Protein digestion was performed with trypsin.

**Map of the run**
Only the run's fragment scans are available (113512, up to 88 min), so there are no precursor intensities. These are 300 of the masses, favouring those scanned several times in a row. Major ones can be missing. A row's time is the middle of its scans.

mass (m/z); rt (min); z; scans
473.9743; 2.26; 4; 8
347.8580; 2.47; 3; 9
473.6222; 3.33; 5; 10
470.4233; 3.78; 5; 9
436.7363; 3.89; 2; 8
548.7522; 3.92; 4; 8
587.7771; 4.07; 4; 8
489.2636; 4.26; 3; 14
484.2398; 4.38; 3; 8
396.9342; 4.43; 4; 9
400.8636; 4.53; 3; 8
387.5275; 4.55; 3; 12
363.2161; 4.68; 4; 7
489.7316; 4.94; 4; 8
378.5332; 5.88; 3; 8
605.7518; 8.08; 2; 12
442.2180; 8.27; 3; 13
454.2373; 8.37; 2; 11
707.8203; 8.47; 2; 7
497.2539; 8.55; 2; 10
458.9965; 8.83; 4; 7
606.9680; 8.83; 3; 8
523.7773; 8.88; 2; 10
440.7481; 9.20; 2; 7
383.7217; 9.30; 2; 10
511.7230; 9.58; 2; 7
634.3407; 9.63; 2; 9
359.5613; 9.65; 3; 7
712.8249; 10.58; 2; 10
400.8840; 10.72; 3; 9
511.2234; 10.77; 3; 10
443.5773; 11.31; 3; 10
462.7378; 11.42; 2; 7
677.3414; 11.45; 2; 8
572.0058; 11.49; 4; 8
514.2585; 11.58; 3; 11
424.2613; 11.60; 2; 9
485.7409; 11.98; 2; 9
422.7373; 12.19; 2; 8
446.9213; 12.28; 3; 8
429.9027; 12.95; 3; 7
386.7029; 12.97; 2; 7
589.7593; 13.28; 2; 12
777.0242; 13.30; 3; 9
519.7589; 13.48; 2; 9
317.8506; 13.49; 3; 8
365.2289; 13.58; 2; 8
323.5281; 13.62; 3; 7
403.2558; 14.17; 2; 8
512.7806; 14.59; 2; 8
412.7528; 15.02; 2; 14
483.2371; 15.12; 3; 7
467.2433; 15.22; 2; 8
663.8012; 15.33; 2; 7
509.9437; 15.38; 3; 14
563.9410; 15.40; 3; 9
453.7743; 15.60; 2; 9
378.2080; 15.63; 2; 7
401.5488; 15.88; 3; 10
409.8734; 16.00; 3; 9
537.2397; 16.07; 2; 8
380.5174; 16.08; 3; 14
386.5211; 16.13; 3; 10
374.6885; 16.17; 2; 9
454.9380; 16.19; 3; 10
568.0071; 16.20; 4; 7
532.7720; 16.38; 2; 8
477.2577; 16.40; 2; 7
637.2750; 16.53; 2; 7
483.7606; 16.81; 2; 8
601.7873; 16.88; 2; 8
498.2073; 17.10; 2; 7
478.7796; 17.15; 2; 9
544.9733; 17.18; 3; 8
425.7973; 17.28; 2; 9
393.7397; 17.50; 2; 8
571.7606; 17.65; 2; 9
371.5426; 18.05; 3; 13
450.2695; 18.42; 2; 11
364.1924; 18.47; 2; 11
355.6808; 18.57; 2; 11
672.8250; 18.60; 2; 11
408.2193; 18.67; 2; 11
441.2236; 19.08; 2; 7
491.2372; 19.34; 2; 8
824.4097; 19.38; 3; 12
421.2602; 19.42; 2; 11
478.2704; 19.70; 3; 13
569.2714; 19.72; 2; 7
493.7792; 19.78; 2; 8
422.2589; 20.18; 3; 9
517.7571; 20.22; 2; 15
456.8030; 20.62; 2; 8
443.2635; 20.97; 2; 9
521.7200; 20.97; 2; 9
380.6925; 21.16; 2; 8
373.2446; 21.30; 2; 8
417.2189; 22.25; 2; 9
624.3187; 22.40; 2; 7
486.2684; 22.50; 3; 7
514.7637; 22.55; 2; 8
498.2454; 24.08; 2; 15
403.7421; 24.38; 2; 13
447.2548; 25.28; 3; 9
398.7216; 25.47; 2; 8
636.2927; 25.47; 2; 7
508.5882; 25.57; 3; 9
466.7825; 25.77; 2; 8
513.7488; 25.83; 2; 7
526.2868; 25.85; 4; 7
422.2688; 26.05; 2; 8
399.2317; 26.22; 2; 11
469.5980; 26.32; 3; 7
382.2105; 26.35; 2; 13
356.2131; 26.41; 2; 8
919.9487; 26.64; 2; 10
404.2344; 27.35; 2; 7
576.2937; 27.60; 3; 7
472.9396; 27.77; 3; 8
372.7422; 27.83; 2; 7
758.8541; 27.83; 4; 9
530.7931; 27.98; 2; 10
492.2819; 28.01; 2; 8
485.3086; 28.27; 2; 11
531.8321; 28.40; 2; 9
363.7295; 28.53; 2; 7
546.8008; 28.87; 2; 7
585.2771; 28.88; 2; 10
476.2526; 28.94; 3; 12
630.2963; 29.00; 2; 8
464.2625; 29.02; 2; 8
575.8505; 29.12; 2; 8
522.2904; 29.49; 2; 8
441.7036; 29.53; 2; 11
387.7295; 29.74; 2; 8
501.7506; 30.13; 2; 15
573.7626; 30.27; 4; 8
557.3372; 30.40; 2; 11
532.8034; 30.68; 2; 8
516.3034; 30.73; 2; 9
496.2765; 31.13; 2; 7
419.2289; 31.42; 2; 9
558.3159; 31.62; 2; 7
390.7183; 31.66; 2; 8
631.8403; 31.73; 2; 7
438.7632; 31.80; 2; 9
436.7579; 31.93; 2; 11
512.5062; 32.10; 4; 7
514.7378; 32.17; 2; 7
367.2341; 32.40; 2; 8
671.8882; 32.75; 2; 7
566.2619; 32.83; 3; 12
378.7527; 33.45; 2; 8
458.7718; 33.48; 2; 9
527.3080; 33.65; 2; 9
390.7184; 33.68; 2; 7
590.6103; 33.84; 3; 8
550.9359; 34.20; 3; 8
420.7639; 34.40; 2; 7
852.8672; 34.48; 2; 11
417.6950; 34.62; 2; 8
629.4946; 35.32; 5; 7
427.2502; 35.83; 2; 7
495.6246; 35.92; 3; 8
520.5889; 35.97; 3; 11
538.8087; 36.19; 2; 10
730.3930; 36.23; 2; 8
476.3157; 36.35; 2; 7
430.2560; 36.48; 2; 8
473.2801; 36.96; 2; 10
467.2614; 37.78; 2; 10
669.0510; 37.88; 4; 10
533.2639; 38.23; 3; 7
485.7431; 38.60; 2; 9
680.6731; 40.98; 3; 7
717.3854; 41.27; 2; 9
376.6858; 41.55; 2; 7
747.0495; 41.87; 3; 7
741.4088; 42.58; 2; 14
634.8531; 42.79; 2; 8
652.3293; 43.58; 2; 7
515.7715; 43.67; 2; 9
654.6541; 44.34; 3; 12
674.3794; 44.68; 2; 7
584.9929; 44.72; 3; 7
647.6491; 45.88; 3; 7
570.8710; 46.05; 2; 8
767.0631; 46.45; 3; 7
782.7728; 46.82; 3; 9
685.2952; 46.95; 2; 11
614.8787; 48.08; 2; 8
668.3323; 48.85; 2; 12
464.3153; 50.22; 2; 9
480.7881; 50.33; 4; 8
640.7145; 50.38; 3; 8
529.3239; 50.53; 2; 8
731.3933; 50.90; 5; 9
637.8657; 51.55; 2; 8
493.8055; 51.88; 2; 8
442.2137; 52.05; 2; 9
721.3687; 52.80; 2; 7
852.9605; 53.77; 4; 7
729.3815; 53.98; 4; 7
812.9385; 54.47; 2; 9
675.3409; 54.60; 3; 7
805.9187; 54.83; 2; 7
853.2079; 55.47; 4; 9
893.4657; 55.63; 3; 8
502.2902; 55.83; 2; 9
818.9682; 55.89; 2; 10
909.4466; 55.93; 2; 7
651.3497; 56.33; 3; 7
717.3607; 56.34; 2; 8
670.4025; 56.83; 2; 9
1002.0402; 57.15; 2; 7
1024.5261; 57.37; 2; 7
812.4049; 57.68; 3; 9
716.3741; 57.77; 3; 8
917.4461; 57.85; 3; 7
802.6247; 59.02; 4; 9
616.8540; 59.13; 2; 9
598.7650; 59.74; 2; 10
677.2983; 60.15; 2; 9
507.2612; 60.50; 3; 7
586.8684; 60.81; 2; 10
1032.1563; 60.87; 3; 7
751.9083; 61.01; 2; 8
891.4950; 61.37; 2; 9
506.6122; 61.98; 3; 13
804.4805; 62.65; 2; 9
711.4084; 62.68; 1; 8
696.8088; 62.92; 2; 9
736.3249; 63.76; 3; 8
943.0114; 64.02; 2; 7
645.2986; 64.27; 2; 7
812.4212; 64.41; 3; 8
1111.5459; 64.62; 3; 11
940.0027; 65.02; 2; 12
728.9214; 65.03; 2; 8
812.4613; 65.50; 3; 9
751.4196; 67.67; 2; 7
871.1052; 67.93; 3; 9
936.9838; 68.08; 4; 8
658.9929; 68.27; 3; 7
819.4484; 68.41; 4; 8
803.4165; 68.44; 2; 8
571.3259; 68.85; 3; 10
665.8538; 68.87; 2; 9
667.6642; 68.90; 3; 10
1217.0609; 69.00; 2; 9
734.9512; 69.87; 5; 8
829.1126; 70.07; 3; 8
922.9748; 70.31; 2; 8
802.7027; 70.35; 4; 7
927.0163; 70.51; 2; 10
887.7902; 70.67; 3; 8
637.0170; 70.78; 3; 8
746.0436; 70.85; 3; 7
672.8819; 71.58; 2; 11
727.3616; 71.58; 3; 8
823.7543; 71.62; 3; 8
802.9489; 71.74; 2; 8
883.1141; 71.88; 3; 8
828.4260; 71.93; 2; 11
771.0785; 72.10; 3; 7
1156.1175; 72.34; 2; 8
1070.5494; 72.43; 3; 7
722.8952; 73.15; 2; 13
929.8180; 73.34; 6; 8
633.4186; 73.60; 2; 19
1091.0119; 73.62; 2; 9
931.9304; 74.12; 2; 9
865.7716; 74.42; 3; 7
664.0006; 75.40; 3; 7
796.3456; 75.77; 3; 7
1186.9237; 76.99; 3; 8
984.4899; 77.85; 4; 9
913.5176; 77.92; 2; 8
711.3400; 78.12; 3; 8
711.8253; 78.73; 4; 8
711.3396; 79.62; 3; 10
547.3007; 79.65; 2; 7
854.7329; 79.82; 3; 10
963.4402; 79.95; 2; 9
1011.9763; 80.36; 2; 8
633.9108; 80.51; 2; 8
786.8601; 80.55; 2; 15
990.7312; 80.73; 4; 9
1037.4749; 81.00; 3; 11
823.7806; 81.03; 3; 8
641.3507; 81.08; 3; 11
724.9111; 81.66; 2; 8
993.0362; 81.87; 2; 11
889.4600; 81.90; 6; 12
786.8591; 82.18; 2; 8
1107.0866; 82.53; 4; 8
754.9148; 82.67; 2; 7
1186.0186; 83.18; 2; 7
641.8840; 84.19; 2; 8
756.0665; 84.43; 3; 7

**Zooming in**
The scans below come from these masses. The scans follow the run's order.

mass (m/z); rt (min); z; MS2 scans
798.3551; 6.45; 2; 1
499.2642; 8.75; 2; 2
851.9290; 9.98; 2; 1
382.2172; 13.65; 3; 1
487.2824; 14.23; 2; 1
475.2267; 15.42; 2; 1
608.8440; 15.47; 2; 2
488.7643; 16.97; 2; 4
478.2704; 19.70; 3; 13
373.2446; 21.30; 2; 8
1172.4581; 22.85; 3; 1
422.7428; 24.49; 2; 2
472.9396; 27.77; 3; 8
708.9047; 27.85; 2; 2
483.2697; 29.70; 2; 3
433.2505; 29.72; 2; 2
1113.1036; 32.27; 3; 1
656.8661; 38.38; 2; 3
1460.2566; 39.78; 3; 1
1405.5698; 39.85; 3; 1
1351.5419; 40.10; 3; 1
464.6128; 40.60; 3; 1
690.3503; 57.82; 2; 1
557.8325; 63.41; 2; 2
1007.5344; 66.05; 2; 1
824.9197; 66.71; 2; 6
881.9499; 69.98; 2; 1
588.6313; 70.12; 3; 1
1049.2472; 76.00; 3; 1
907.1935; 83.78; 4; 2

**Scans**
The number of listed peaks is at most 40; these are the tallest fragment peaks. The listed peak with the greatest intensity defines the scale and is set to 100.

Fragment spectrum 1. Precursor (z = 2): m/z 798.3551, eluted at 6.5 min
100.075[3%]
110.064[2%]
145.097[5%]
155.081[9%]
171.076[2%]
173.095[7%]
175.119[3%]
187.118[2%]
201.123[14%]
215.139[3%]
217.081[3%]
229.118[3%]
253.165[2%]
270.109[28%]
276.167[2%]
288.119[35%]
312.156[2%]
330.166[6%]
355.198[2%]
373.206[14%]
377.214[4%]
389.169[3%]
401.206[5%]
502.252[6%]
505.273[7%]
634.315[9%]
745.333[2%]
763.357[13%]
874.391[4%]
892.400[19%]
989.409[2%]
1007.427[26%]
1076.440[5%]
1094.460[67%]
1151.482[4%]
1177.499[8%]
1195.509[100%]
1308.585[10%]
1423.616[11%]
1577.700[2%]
Fragment ions: no assignments
Ranked matches: not identified

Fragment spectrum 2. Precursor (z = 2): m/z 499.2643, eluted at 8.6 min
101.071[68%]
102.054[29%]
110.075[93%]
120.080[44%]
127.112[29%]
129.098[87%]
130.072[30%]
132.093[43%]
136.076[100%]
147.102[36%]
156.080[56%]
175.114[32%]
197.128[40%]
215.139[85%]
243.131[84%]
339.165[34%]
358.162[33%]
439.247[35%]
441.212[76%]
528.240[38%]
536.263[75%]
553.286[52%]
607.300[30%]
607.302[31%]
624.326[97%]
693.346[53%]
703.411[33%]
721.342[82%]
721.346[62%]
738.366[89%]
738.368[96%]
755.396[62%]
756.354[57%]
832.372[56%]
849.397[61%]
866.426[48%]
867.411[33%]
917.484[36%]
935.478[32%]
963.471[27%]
Fragment ions: no assignments
Ranked matches: unidentified

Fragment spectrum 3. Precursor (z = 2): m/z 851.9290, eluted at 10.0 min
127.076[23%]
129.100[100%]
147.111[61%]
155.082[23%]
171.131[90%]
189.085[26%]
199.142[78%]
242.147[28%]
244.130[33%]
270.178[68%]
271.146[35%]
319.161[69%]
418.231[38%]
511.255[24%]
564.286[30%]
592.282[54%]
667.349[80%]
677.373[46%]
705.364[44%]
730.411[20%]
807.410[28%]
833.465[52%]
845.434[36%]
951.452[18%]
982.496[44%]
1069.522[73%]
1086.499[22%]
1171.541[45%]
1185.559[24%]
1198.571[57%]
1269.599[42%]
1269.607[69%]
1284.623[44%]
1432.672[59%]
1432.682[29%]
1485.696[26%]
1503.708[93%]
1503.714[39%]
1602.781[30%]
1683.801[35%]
Fragment ions:
147.111,y_1
199.142,b_2
244.130,y_2-H2O
270.178,b_3
319.161,y_3
418.231,y_4
730.411,y_7
845.434,y_8
982.496,y_9
1069.522,y_10
1171.541,b_11
1198.571,y_11
1269.607,y_12
1284.623,b_12
1432.672,y_13
1485.696,y_14-H2O
1503.708,y_14
1602.781,y_15
Ranked matches:
#1 VVAYAESHDQALVGDK picked at isotope +1, 99%

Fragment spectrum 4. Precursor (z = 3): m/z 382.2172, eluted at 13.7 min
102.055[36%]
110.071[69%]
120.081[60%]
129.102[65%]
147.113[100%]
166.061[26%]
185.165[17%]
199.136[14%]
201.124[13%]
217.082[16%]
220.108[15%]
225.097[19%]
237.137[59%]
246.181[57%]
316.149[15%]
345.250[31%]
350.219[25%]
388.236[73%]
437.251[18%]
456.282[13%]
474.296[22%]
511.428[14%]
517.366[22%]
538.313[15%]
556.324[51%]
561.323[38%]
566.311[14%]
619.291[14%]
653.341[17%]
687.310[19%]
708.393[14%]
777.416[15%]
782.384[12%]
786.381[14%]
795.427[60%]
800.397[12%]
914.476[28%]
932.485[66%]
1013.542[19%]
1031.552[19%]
Fragment ions:
102.055,imm. E
110.071,imm. H
120.081,imm. F
129.102,y_1-H2O
147.113,y_1
185.165,a_2
217.082,SE internal
225.097,HS internal
237.137,VH internal
246.181,y_2
316.149,SEV internal
345.250,y_3
350.219,b_3
437.251,b_4
456.282,y_4-H2O
474.296,y_4
561.323,y_5
566.311,b_5-H2O
653.341,b_6-H2O
708.393,y_6
777.416,y_7-H2O
782.384,b_7-H2O
795.427,y_7
800.397,b_7
914.476,y_8-H2O
932.485,y_8
1013.542,y_9-H2O
1031.552,y_9
Ranked matches:
#1 LVHSFSEVVK, 99%

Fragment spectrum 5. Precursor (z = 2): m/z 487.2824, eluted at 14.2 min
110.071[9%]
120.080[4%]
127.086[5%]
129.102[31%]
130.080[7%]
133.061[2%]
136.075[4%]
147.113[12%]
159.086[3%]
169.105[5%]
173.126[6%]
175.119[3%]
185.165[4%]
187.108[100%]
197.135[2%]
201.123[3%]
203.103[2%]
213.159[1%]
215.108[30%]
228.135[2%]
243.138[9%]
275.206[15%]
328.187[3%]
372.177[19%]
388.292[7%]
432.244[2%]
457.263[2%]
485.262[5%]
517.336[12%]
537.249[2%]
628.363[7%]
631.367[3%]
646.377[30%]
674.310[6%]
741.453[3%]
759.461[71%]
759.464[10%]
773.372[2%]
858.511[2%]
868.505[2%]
Fragment ions:
129.102,y_1-H2O
147.113,y_1
185.165,VL-CO internal
187.108,a_2
213.159,VL internal
275.206,y_2
328.187,b_3
372.177,LEE internal
388.292,y_3
485.262,LEEI internal
517.336,y_4
628.363,y_5-H2O
646.377,y_5
741.453,y_6-H2O
759.461,y_6
Ranked matches:
#1 DVLEEIKK, 98%

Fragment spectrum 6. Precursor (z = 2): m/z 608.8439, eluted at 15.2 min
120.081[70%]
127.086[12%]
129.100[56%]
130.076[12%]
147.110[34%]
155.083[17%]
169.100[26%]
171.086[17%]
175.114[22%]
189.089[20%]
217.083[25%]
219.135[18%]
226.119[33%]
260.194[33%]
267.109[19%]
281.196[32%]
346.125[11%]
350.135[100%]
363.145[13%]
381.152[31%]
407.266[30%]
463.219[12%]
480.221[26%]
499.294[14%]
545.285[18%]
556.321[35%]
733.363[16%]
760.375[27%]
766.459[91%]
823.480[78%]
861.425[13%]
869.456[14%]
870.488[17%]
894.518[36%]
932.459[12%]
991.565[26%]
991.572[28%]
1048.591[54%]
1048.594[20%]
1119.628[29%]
Fragment ions:
169.100,b_2
226.119,b_3
499.294,y_5
556.321,y_6
766.459,y_8
823.480,y_9
894.518,y_10
991.572,y_11
1048.591,y_12
1119.628,y_13
Ranked matches:
#1 PAGPAGPIGPVGAR, 99%

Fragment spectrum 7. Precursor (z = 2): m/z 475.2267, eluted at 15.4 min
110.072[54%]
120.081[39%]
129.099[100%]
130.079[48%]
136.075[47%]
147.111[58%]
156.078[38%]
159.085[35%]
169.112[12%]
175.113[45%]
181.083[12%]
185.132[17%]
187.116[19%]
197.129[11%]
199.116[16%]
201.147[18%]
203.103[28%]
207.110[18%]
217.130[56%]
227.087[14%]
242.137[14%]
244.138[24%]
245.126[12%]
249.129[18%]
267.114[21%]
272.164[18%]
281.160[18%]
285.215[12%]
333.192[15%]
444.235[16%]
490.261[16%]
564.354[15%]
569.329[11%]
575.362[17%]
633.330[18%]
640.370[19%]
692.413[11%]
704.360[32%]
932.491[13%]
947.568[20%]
Fragment ions: no assignments
Ranked matches: unknown

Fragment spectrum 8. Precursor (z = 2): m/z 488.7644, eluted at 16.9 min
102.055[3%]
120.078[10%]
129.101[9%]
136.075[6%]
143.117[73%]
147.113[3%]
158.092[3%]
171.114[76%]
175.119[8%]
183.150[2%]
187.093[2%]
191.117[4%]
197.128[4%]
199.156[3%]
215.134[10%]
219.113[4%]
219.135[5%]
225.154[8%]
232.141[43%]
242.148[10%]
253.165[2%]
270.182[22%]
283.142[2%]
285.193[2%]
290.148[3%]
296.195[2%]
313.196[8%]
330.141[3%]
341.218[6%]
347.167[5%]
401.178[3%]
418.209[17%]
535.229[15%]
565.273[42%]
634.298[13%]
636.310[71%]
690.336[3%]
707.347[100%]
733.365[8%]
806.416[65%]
Fragment ions:
120.078,imm. F
143.117,a_2
158.092,y_1-NH3
171.114,b_2
175.119,y_1
191.117,AF-CO internal
219.113,AF internal
232.141,y_2
242.148,VAA internal
270.182,b_3
283.142,y_5++
290.148,AAF internal
330.141,y_3-NH3
341.218,b_4
347.167,y_3
401.178,y_4-NH3
418.209,y_4
565.273,y_5
636.310,y_6
707.347,y_7
806.416,y_8
Ranked matches:
#1 AVVAAFADGR, 99%

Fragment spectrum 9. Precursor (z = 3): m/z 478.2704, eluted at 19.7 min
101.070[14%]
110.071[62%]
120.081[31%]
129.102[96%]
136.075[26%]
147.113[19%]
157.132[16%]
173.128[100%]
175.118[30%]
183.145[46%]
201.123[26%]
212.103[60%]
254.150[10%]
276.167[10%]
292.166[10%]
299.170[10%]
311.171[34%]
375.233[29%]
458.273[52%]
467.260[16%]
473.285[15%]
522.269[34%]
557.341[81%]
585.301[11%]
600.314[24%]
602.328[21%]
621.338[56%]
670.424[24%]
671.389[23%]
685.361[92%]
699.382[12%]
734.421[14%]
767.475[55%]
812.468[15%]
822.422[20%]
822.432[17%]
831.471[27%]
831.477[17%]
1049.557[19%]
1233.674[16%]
Fragment ions:
136.075,imm. Y
175.118,y_1
276.167,y_2
292.166,b_2
311.171,y_5++
375.233,y_3
458.273,y_4-CH4SO
522.269,y_4
557.341,y_5-CH4SO
585.301,b_5-NH3
602.328,b_5
621.338,y_5
670.424,y_6-CH4SO
671.389,a_6
699.382,b_6
734.421,y_6
767.475,y_7-CH4SO
812.468,b_7
831.477,y_7
Ranked matches:
#1 YKPNVPIVM[Oxidation]VTR, 99%

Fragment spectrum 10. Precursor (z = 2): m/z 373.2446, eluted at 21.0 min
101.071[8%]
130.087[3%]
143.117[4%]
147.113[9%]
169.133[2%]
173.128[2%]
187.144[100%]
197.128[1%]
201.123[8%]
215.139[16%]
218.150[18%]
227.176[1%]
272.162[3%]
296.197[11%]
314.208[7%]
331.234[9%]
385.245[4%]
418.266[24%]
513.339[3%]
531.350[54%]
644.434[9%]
Fragment ions:
130.087,y_1-NH3
147.113,y_1
187.144,a_2
197.128,b_2-H2O
201.123,y_2-NH3
215.139,b_2
218.150,y_2
227.176,LI internal
272.162,SLA internal
314.208,y_3-NH3
331.234,y_3
385.245,ISLA internal
418.266,y_4
513.339,y_5-H2O
531.350,y_5
644.434,y_6
Ranked matches:
#1 TLISLAK, 95%

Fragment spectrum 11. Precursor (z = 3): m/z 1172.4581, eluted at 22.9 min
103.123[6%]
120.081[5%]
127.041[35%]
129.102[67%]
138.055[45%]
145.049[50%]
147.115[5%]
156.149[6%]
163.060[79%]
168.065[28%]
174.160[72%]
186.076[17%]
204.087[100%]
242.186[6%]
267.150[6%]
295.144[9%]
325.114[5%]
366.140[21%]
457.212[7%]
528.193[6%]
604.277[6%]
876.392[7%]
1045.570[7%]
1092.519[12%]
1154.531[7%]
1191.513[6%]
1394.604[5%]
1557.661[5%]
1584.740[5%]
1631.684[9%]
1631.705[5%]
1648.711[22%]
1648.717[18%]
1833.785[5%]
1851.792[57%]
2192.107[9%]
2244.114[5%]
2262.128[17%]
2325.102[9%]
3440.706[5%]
Fragment ions:
120.081,imm. F
129.102,y_1-H2O
138.055,oxonium HexNAc fragment
147.115,y_1
168.065,oxonium HexNAc-2H2O
186.076,oxonium HexNAc-H2O
204.087,oxonium HexNAc
267.150,a_2
295.144,b_2
366.140,oxonium HexHexNAc
457.212,y_3
528.193,oxonium Hex2HexNAc
604.277,y_4
876.392,y_7
1191.513,y_10
1648.711,Y0
1851.792,Y1
Ranked matches:
#1 FFYSNN[Glycan:HexNAc2Hex9]GSQFYM[Oxidation]K picked at isotope +2, 90%

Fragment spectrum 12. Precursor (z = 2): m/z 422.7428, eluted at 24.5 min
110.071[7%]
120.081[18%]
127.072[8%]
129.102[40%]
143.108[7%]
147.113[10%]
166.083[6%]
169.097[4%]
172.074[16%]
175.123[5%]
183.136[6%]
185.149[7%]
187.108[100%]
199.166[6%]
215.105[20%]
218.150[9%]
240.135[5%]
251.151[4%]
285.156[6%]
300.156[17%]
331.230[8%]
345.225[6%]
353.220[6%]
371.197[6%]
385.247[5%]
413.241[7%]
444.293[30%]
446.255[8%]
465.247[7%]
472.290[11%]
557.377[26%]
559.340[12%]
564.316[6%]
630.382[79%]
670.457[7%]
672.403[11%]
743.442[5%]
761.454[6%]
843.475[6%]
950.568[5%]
Fragment ions:
129.102,y_1-H2O
147.113,y_1
187.108,a_2
215.105,b_2
218.150,y_2
300.156,ALD internal
331.230,y_3
413.241,ALDL internal
446.255,y_4
559.340,y_5
630.382,y_6
Ranked matches:
#1 DVALDLAK, 99%
Likely co-fragmented peptide: GNIIVLGR [z=2] - b_3 285.156, y_3 345.225, y_4 444.293, y_5 557.377, y_6 670.457

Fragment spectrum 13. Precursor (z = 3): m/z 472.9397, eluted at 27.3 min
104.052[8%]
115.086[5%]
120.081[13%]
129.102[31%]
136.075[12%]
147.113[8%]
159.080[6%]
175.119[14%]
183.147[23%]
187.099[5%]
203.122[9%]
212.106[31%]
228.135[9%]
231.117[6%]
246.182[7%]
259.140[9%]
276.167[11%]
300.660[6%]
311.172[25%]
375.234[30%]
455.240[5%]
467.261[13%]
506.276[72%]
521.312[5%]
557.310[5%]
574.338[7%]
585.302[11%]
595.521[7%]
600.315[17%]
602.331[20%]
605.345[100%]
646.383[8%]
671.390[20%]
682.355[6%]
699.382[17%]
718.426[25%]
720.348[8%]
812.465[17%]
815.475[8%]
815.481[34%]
Compared with scan 9, this peptide measures about 15.99 Da lighter. Recurring here: scan 9's b_5, b_6, b_7, y_1, y_2 and y_3. Shifted by that mass: scan 9's y_4 to 506.276, y_5 to 605.345, y_6 to 718.426, y_7 to 815.481.
Fragment ions:
104.052,imm. M
136.075,imm. Y
175.119,y_1
203.122,VM-CO internal
231.117,VM internal
259.140,y_2-NH3
276.167,y_2
311.172,PNV internal
375.234,y_3
467.261,prec-NH3+++
506.276,y_4
521.312,PNVPI internal
574.338,a_5
585.302,b_5-NH3
602.331,b_5
605.345,y_5
671.390,a_6
682.355,b_6-NH3
699.382,b_6
718.426,y_6
812.465,b_7
815.481,y_7
Ranked matches:
#1 YKPNVPIVMVTR, 98%

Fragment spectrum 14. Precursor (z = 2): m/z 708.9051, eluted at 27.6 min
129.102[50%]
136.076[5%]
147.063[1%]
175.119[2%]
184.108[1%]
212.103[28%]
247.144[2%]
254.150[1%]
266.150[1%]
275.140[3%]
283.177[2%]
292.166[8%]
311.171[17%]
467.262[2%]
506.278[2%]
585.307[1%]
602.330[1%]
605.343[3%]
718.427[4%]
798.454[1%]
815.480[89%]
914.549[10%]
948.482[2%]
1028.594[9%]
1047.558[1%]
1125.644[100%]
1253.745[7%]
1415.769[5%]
Same neutral mass as scan 13, at another charge and at about the same time. The peaks in common include that scan's b_5, y_1, y_4, y_5, y_6 and y_7.
Fragment ions:
136.076,imm. Y
175.119,y_1
184.108,PN-CO internal
212.103,PN internal
275.140,b_2-NH3
292.166,b_2
311.171,PNV internal
506.278,y_4
585.307,b_5-NH3
602.330,b_5
605.343,y_5
718.427,y_6
798.454,y_7-NH3
815.480,y_7
914.549,y_8
1028.594,y_9
1125.644,y_10
1253.745,y_11
Ranked matches:
#1 YKPNVPIVMVTR, 99%

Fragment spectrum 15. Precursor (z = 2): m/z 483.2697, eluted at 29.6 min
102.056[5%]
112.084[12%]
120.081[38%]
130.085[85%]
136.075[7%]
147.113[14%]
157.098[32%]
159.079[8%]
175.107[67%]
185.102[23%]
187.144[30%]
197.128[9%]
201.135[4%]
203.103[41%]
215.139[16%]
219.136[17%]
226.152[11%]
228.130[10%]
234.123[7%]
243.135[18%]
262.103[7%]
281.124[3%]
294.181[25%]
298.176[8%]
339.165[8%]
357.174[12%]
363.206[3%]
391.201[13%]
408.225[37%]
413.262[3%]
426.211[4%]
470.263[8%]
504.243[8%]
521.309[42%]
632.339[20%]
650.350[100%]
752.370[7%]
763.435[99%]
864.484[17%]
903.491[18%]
Fragment ions:
102.056,imm. E
120.081,imm. F
130.085,y_1-NH3
147.113,y_1
175.107,a_2
187.144,TI-CO internal
197.128,TI-H2O internal
203.103,b_2
215.139,TI internal
243.135,IE internal
294.181,y_2
298.176,b_3-H2O
339.165,EIN-H2O internal
357.174,EIN internal
391.201,y_3-NH3
408.225,y_3
470.263,IEIN internal
504.243,EINF internal
521.309,y_4
632.339,y_5-H2O
650.350,y_5
763.435,y_6
864.484,y_7
Ranked matches:
#1 TTIEINFK, 99%

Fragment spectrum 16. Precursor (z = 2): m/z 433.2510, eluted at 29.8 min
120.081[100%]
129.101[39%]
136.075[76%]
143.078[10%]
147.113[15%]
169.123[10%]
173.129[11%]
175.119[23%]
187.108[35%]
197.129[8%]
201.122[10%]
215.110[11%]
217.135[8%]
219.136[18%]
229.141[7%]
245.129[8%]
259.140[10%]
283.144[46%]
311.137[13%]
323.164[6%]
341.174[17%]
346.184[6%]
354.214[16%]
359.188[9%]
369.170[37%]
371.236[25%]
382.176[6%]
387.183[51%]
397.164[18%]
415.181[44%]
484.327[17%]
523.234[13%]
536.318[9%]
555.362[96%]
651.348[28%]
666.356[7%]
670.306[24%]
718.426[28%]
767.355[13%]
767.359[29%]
Fragment ions:
120.081,imm. F
136.075,imm. Y
175.119,y_1
197.129,PV internal
283.144,a_2
311.137,b_2
354.214,y_3-NH3
371.236,y_3
382.176,b_3
484.327,y_4
555.362,y_5
718.426,y_6
Ranked matches:
#1 FYALPVR, 99%

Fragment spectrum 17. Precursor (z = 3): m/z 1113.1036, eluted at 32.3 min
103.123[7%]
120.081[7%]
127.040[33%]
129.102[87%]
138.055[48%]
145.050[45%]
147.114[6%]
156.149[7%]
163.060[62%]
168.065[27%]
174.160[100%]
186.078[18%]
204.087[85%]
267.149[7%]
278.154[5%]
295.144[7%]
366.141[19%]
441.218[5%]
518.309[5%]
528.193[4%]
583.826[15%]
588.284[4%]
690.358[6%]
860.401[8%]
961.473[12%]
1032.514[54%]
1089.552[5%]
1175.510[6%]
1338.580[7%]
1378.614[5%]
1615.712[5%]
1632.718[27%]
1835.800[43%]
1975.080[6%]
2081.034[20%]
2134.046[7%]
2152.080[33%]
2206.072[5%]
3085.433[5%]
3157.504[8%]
Fragment ions:
120.081,imm. F
129.102,y_1-H2O
138.055,oxonium HexNAc fragment
147.114,y_1
168.065,oxonium HexNAc-2H2O
186.078,oxonium HexNAc-H2O
204.087,oxonium HexNAc
267.149,a_2
278.154,y_2
295.144,b_2
366.141,oxonium HexHexNAc
441.218,y_3
528.193,oxonium Hex2HexNAc
588.284,y_4
860.401,y_7
1175.510,y_10
1338.580,y_11
1632.718,Y0
1835.800,Y1
Ranked matches:
#1 FFYSNN[Glycan:HexNAc2Hex8]GSQFYMK picked at isotope +2, 90%

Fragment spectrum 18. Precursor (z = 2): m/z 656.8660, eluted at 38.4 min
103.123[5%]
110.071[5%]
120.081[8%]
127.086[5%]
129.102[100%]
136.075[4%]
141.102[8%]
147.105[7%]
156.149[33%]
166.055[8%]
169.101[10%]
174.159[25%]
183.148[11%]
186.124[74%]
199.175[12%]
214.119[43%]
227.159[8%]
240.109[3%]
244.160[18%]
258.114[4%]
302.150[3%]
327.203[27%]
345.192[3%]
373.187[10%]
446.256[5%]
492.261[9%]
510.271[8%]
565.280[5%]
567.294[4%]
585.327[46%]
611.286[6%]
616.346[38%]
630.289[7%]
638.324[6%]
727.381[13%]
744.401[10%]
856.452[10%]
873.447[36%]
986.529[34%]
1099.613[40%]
Fragment ions:
120.081,imm. F
129.102,y_1-H2O
186.124,a_2
214.119,b_2
302.150,PFG internal
327.203,b_3
373.187,QPF internal
616.346,y_6
727.381,y_7-NH3
744.401,y_7
873.447,y_8
986.529,y_9
1099.613,y_10
Ranked matches:
#1 NVLIEQPFGAPK, 90%

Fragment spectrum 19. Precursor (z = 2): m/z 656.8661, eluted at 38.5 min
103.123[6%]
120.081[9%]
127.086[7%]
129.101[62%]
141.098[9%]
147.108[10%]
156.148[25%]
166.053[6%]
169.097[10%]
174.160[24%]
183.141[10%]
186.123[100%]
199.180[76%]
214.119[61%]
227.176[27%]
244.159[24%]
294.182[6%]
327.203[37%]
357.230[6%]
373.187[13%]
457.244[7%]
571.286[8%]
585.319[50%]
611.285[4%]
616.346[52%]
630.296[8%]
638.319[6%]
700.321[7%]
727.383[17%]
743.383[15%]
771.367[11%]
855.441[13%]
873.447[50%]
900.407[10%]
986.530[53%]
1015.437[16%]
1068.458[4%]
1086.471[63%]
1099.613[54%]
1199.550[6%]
Same precursor as scan 18 and at about the same time. Recurring here: scan 18's b_2, b_3, y_6, y_8, y_9 and y_10.
Fragment ions:
120.081,imm. F
129.101,y_1-H2O
169.097,AP internal
186.123,a_2
214.119,b_2
327.203,b_3
373.187,QPF internal
616.346,y_6
727.383,y_7-NH3
855.441,y_8-H2O
873.447,y_8
986.530,y_9
1099.613,y_10
Ranked matches:
#1 NVLIEQPFGAPK, 90%
Likely co-fragmented peptide: LIADEAENYFK [z=2] - b_2 227.176, y_2 294.182, y_3 457.244, y_4 571.286, y_6 771.367, y_7 900.407, y_8 1015.437, y_9 1086.471

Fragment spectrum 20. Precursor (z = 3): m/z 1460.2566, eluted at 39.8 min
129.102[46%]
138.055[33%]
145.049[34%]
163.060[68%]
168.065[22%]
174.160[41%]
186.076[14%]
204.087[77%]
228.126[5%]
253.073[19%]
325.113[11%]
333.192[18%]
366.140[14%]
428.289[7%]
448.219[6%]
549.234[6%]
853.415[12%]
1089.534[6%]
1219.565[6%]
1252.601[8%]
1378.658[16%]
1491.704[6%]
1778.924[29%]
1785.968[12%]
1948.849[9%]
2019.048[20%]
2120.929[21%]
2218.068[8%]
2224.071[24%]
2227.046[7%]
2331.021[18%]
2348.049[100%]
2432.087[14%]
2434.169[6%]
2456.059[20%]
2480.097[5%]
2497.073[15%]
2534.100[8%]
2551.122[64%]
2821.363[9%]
Fragment ions:
129.102,y_1-H2O
138.055,oxonium HexNAc fragment
168.065,oxonium HexNAc-2H2O
186.076,oxonium HexNAc-H2O
204.087,oxonium HexNAc
333.192,y_2
366.140,oxonium HexHexNAc
448.219,y_3
853.415,y_6
1089.534,y_8
1252.601,y_9
1948.849,y_15
2120.929,y_17
2348.049,Y0
2551.122,Y1
Ranked matches:
#1 N[Glycan:HexNAc6Hex5]LTATSYDDDYHVYEIDWK picked at isotope +2, 90%

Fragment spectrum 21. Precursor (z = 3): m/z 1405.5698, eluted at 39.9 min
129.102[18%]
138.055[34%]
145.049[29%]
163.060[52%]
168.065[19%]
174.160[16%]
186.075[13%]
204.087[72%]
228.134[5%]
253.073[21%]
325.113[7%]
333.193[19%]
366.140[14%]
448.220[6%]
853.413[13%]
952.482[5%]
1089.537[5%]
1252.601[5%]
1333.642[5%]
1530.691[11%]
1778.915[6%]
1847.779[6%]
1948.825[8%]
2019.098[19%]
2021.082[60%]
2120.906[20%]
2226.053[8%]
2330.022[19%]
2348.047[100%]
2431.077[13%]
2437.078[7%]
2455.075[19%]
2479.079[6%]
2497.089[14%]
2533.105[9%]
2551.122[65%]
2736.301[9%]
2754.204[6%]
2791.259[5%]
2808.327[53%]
Fragment ions:
129.102,y_1-H2O
138.055,oxonium HexNAc fragment
168.065,oxonium HexNAc-2H2O
186.075,oxonium HexNAc-H2O
204.087,oxonium HexNAc
228.134,b_2
333.193,y_2
366.140,oxonium HexHexNAc
448.220,y_3
853.413,y_6
952.482,y_7
1089.537,y_8
1252.601,y_9
1847.779,y_14
1948.825,y_15
2120.906,y_17
2348.047,Y0
2551.122,Y1
2754.204,Y2
Ranked matches:
#1 NLTATSYDDDYHVYEIDWK, glycosylated (about 1867 Da of glycan, composition uncertain), 90%

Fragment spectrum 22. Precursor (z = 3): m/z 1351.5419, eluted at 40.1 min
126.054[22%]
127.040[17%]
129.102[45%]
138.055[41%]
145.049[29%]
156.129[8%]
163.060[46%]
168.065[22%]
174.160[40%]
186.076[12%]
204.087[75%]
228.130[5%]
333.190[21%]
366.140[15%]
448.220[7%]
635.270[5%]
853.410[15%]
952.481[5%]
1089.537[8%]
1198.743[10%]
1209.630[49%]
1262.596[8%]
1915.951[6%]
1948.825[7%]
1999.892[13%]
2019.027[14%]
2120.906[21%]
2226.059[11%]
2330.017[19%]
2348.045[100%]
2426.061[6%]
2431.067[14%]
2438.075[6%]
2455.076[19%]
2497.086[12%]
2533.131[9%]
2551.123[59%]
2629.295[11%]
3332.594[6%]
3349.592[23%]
Fragment ions:
129.102,y_1-H2O
138.055,oxonium HexNAc fragment
168.065,oxonium HexNAc-2H2O
186.076,oxonium HexNAc-H2O
204.087,oxonium HexNAc
333.190,y_2
366.140,oxonium HexHexNAc
448.220,y_3
853.410,y_6
952.481,y_7
1089.537,y_8
1948.825,y_15
2120.906,y_17
2348.045,Y0
2551.123,Y1
Ranked matches:
#1 N[Glycan:HexNAc2Hex8]LTATSYDDDYHVYEIDWK picked at isotope +2, 90%

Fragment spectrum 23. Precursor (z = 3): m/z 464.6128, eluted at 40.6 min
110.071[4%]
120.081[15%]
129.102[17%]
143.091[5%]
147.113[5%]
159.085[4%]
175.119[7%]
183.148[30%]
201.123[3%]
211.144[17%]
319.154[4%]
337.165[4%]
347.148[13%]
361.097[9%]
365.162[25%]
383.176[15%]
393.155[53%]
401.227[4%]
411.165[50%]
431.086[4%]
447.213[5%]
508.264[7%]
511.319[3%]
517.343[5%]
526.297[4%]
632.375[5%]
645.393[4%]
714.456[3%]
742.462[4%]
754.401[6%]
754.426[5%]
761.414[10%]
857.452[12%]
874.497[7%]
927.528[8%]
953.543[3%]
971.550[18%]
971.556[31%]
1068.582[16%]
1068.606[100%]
Fragment ions:
175.119,y_1
183.148,a_2
211.144,b_2
517.343,y_4
526.297,y_9-NH3++
632.375,y_5
761.414,y_6
874.497,y_7
953.543,y_8-H2O
971.550,y_8
1068.606,y_9
Ranked matches:
#1 LPIPPLEDTLKR, 99%

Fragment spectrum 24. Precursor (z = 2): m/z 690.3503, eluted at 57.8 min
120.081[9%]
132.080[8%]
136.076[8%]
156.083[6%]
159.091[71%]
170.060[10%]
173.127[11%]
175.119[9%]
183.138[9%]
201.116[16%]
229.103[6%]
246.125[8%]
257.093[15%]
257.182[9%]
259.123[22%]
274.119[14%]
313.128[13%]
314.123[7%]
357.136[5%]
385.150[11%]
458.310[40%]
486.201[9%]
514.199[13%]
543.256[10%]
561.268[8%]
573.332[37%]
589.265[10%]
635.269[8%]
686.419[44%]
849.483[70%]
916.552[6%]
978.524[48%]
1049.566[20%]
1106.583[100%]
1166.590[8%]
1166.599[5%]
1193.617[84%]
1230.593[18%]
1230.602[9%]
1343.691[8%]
Fragment ions:
136.076,imm. Y
159.091,imm. W
175.119,y_1
246.125,a_2
274.119,b_2
313.128,b_3-H2O
458.310,y_4
573.332,y_5
686.419,y_6
849.483,y_7
978.524,y_8
1049.566,y_9
1106.583,y_10
1193.617,y_11
Ranked matches:
#1 WSGAEYIDGLLR, 99%

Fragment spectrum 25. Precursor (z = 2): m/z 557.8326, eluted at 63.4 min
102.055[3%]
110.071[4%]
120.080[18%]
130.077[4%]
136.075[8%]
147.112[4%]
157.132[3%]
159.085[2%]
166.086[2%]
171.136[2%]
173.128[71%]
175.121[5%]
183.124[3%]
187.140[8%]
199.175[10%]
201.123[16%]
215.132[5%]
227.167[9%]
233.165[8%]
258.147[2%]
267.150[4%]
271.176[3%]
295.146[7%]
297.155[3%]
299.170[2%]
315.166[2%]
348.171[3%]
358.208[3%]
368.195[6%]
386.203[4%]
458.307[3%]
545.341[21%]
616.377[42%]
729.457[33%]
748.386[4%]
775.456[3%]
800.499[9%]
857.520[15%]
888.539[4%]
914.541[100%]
Fragment ions:
173.128,a_2
175.121,y_1
201.123,b_2
258.147,b_3
297.155,b_4-H2O
299.170,LGGA internal
315.166,b_4
358.208,a_5
368.195,b_5-H2O
386.203,b_5
458.307,y_4
545.341,y_5
616.377,y_6
729.457,y_7
800.499,y_8
857.520,y_9
914.541,y_10
Ranked matches:
#1 SLGGALASLLGR, 99%

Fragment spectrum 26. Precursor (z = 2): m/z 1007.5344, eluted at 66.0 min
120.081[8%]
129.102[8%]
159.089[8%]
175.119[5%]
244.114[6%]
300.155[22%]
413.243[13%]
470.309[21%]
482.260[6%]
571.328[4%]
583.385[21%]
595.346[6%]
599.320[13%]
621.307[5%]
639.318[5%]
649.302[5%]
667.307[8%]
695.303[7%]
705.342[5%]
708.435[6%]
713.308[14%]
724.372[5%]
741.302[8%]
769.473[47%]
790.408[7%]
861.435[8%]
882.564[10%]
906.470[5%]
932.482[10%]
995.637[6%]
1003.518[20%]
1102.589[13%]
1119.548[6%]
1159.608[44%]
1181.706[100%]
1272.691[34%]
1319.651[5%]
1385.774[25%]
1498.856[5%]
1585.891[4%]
Fragment ions:
159.089,imm. W
175.119,y_1
724.372,b_7-H2O
790.408,y_7
861.435,y_8
932.482,y_9
1003.518,y_10
1102.589,y_11
1159.608,y_12
1272.691,y_13
1385.774,y_14
1498.856,y_15
1585.891,y_16
Ranked matches:
#1 GWGQSIIIGVAAAGQEISTR, 99%

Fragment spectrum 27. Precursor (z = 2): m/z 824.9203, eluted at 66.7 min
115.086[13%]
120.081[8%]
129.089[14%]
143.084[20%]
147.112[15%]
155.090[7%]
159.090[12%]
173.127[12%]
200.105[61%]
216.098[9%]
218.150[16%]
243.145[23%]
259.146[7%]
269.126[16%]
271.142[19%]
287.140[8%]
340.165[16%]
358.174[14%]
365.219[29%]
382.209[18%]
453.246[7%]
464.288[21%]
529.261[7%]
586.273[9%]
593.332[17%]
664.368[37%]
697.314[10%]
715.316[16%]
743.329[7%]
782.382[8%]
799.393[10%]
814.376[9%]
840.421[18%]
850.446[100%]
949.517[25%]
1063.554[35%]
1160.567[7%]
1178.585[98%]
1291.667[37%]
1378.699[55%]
Fragment ions:
115.086,a_2
120.081,imm. F
143.084,b_2
147.112,y_1
159.090,imm. W
200.105,b_3
216.098,GAS internal
218.150,y_2
243.145,a_4
271.142,b_4
340.165,b_5-H2O
358.174,b_5
365.219,y_3
1291.667,y_11
1378.699,y_12
Ranked matches:
#1 AAGASVDNVWAEIFAK, 90%

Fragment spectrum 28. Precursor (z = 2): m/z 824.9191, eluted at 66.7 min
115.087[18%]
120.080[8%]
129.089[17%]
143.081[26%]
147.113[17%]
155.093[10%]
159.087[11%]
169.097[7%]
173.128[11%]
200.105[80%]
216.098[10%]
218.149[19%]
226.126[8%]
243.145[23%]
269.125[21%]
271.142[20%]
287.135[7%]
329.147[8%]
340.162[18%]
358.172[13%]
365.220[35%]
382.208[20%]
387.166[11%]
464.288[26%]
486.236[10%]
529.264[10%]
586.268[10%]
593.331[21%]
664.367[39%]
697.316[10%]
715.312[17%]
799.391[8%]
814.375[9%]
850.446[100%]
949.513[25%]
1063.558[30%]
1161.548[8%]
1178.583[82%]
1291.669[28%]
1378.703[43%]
The same precursor as scan 27 and at about the same time. Shared peaks include scan 27's b_3, b_4, b_5, y_1, y_2, y_3, y_11 and y_12.
Fragment ions:
115.087,a_2
120.080,imm. F
143.081,b_2
147.113,y_1
200.105,b_3
216.098,GAS internal
218.149,y_2
243.145,a_4
271.142,b_4
287.135,AGAS internal
329.147,VDN internal
340.162,b_5-H2O
358.172,b_5
365.220,y_3
387.166,WAE internal
486.236,VWAE internal
1291.669,y_11
1378.703,y_12
Ranked matches:
#1 AAGASVDNVWAEIFAK, 90%

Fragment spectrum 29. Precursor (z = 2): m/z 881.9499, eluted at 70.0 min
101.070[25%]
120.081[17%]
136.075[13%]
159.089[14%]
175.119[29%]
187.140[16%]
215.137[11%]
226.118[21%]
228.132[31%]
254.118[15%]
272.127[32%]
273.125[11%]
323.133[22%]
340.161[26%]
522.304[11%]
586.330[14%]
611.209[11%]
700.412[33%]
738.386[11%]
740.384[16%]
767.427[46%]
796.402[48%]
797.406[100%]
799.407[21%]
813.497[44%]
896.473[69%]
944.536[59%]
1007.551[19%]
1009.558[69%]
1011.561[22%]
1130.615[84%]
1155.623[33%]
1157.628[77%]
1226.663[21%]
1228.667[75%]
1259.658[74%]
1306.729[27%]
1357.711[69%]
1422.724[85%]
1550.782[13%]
Fragment ions:
101.070,imm. Q
136.075,imm. Y
159.089,imm. W
175.119,y_1
323.133,b_3-NH3
340.161,b_3
700.412,y_6
813.497,y_7
944.536,y_8
1130.615,y_9
1259.658,y_10
1422.724,y_11
1550.782,y_12
Ranked matches:
#1 NPQYEWMLNALNLR picked at isotope +1, 90%

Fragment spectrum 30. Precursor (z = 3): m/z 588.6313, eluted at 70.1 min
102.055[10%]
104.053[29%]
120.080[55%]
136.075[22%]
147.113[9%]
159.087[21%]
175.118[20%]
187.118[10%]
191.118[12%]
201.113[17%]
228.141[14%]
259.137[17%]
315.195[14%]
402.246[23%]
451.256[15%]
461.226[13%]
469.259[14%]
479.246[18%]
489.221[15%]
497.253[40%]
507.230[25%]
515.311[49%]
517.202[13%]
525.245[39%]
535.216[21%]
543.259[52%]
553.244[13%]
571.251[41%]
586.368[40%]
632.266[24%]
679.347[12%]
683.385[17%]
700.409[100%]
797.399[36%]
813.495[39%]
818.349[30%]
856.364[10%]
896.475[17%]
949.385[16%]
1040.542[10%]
Fragment ions:
102.055,imm. E
104.053,imm. M
136.075,imm. Y
175.118,y_1
402.246,y_3
586.368,y_5
632.266,b_5
683.385,y_6-NH3
700.409,y_6
813.495,y_7
818.349,b_6
949.385,b_7
Ranked matches:
#1 NPQYEWMLNALNLR picked at isotope +2, 99%

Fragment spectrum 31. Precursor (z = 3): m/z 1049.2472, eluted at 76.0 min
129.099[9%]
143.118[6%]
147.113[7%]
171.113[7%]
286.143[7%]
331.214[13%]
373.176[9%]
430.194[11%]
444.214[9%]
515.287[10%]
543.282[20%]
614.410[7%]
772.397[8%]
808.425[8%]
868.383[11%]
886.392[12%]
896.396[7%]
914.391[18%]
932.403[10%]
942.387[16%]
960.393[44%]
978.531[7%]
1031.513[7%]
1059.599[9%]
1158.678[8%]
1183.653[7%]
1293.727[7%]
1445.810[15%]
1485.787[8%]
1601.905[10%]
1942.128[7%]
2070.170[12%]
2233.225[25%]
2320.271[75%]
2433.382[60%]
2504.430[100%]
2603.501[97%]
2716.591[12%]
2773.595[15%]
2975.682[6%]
Fragment ions:
143.118,a_2
147.113,y_1
171.113,b_2
286.143,b_3
373.176,b_4
430.194,b_5
515.287,a_6
543.282,b_6
808.425,y_8
978.531,y_10
1293.727,y_25-NH3++
1445.810,y_15
1601.905,y_16
1942.128,y_19
2070.170,y_20
2233.225,y_21
2320.271,y_22
2433.382,y_23
2504.430,y_24
2603.501,y_25
2716.591,y_26
2773.595,y_27
2975.682,y_29
Ranked matches:
#1 VADSGIVALSYQQVLRPGVTLGLGASFDALK, 99%

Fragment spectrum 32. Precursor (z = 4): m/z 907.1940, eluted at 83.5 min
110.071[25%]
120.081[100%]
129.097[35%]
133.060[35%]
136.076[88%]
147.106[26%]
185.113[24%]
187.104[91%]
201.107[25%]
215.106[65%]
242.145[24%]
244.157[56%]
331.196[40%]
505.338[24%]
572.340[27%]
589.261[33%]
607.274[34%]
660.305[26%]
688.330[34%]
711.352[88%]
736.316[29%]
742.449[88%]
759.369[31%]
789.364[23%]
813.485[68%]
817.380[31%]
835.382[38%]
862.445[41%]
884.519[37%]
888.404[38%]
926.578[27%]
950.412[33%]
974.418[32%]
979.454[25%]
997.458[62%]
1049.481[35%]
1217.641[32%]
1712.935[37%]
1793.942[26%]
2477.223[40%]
Fragment ions:
110.071,imm. H
120.081,imm. F
136.076,imm. Y
187.104,a_2
215.106,b_2
331.196,y_3
572.340,y_5
742.449,y_7
813.485,y_8
884.519,y_9
950.412,b_9
1049.481,b_10
1217.641,y_12
Ranked matches:
#1 DVVGYTEDAVVSSDFLGDTHSTIFDAAAGIQLSPK, 90%

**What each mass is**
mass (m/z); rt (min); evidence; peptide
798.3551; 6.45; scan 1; not assigned
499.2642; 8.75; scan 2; not assigned
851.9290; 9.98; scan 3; VVAYAESHDQALVGDK picked at isotope +1
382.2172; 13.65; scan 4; LVHSFSEVVK
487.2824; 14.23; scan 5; DVLEEIKK
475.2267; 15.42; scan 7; not assigned
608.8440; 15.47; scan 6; PAGPAGPIGPVGAR
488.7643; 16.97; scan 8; AVVAAFADGR
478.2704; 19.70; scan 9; YKPNVPIVM[Oxidation]VTR
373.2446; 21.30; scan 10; TLISLAK
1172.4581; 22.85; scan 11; FFYSNN[Glycan:HexNAc2Hex9]GSQFYM[Oxidation]K picked at isotope +2
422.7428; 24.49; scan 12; DVALDLAK
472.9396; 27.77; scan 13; YKPNVPIVMVTR
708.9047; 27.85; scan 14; YKPNVPIVMVTR
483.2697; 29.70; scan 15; TTIEINFK
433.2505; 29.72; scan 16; FYALPVR
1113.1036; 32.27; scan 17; FFYSNN[Glycan:HexNAc2Hex8]GSQFYMK picked at isotope +2
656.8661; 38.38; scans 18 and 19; NVLIEQPFGAPK
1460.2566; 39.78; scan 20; N[Glycan:HexNAc6Hex5]LTATSYDDDYHVYEIDWK picked at isotope +2
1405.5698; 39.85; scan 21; NLTATSYDDDYHVYEIDWK plus an N-glycan near 1867 Da; its composition is open
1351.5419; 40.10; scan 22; N[Glycan:HexNAc2Hex8]LTATSYDDDYHVYEIDWK picked at isotope +2
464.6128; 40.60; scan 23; LPIPPLEDTLKR
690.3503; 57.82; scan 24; WSGAEYIDGLLR
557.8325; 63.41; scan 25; SLGGALASLLGR
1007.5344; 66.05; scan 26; GWGQSIIIGVAAAGQEISTR
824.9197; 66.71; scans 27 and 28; AAGASVDNVWAEIFAK
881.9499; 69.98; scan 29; NPQYEWMLNALNLR picked at isotope +1
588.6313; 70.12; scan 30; NPQYEWMLNALNLR picked at isotope +2
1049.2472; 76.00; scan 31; VADSGIVALSYQQVLRPGVTLGLGASFDALK
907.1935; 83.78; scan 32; DVVGYTEDAVVSSDFLGDTHSTIFDAAAGIQLSPK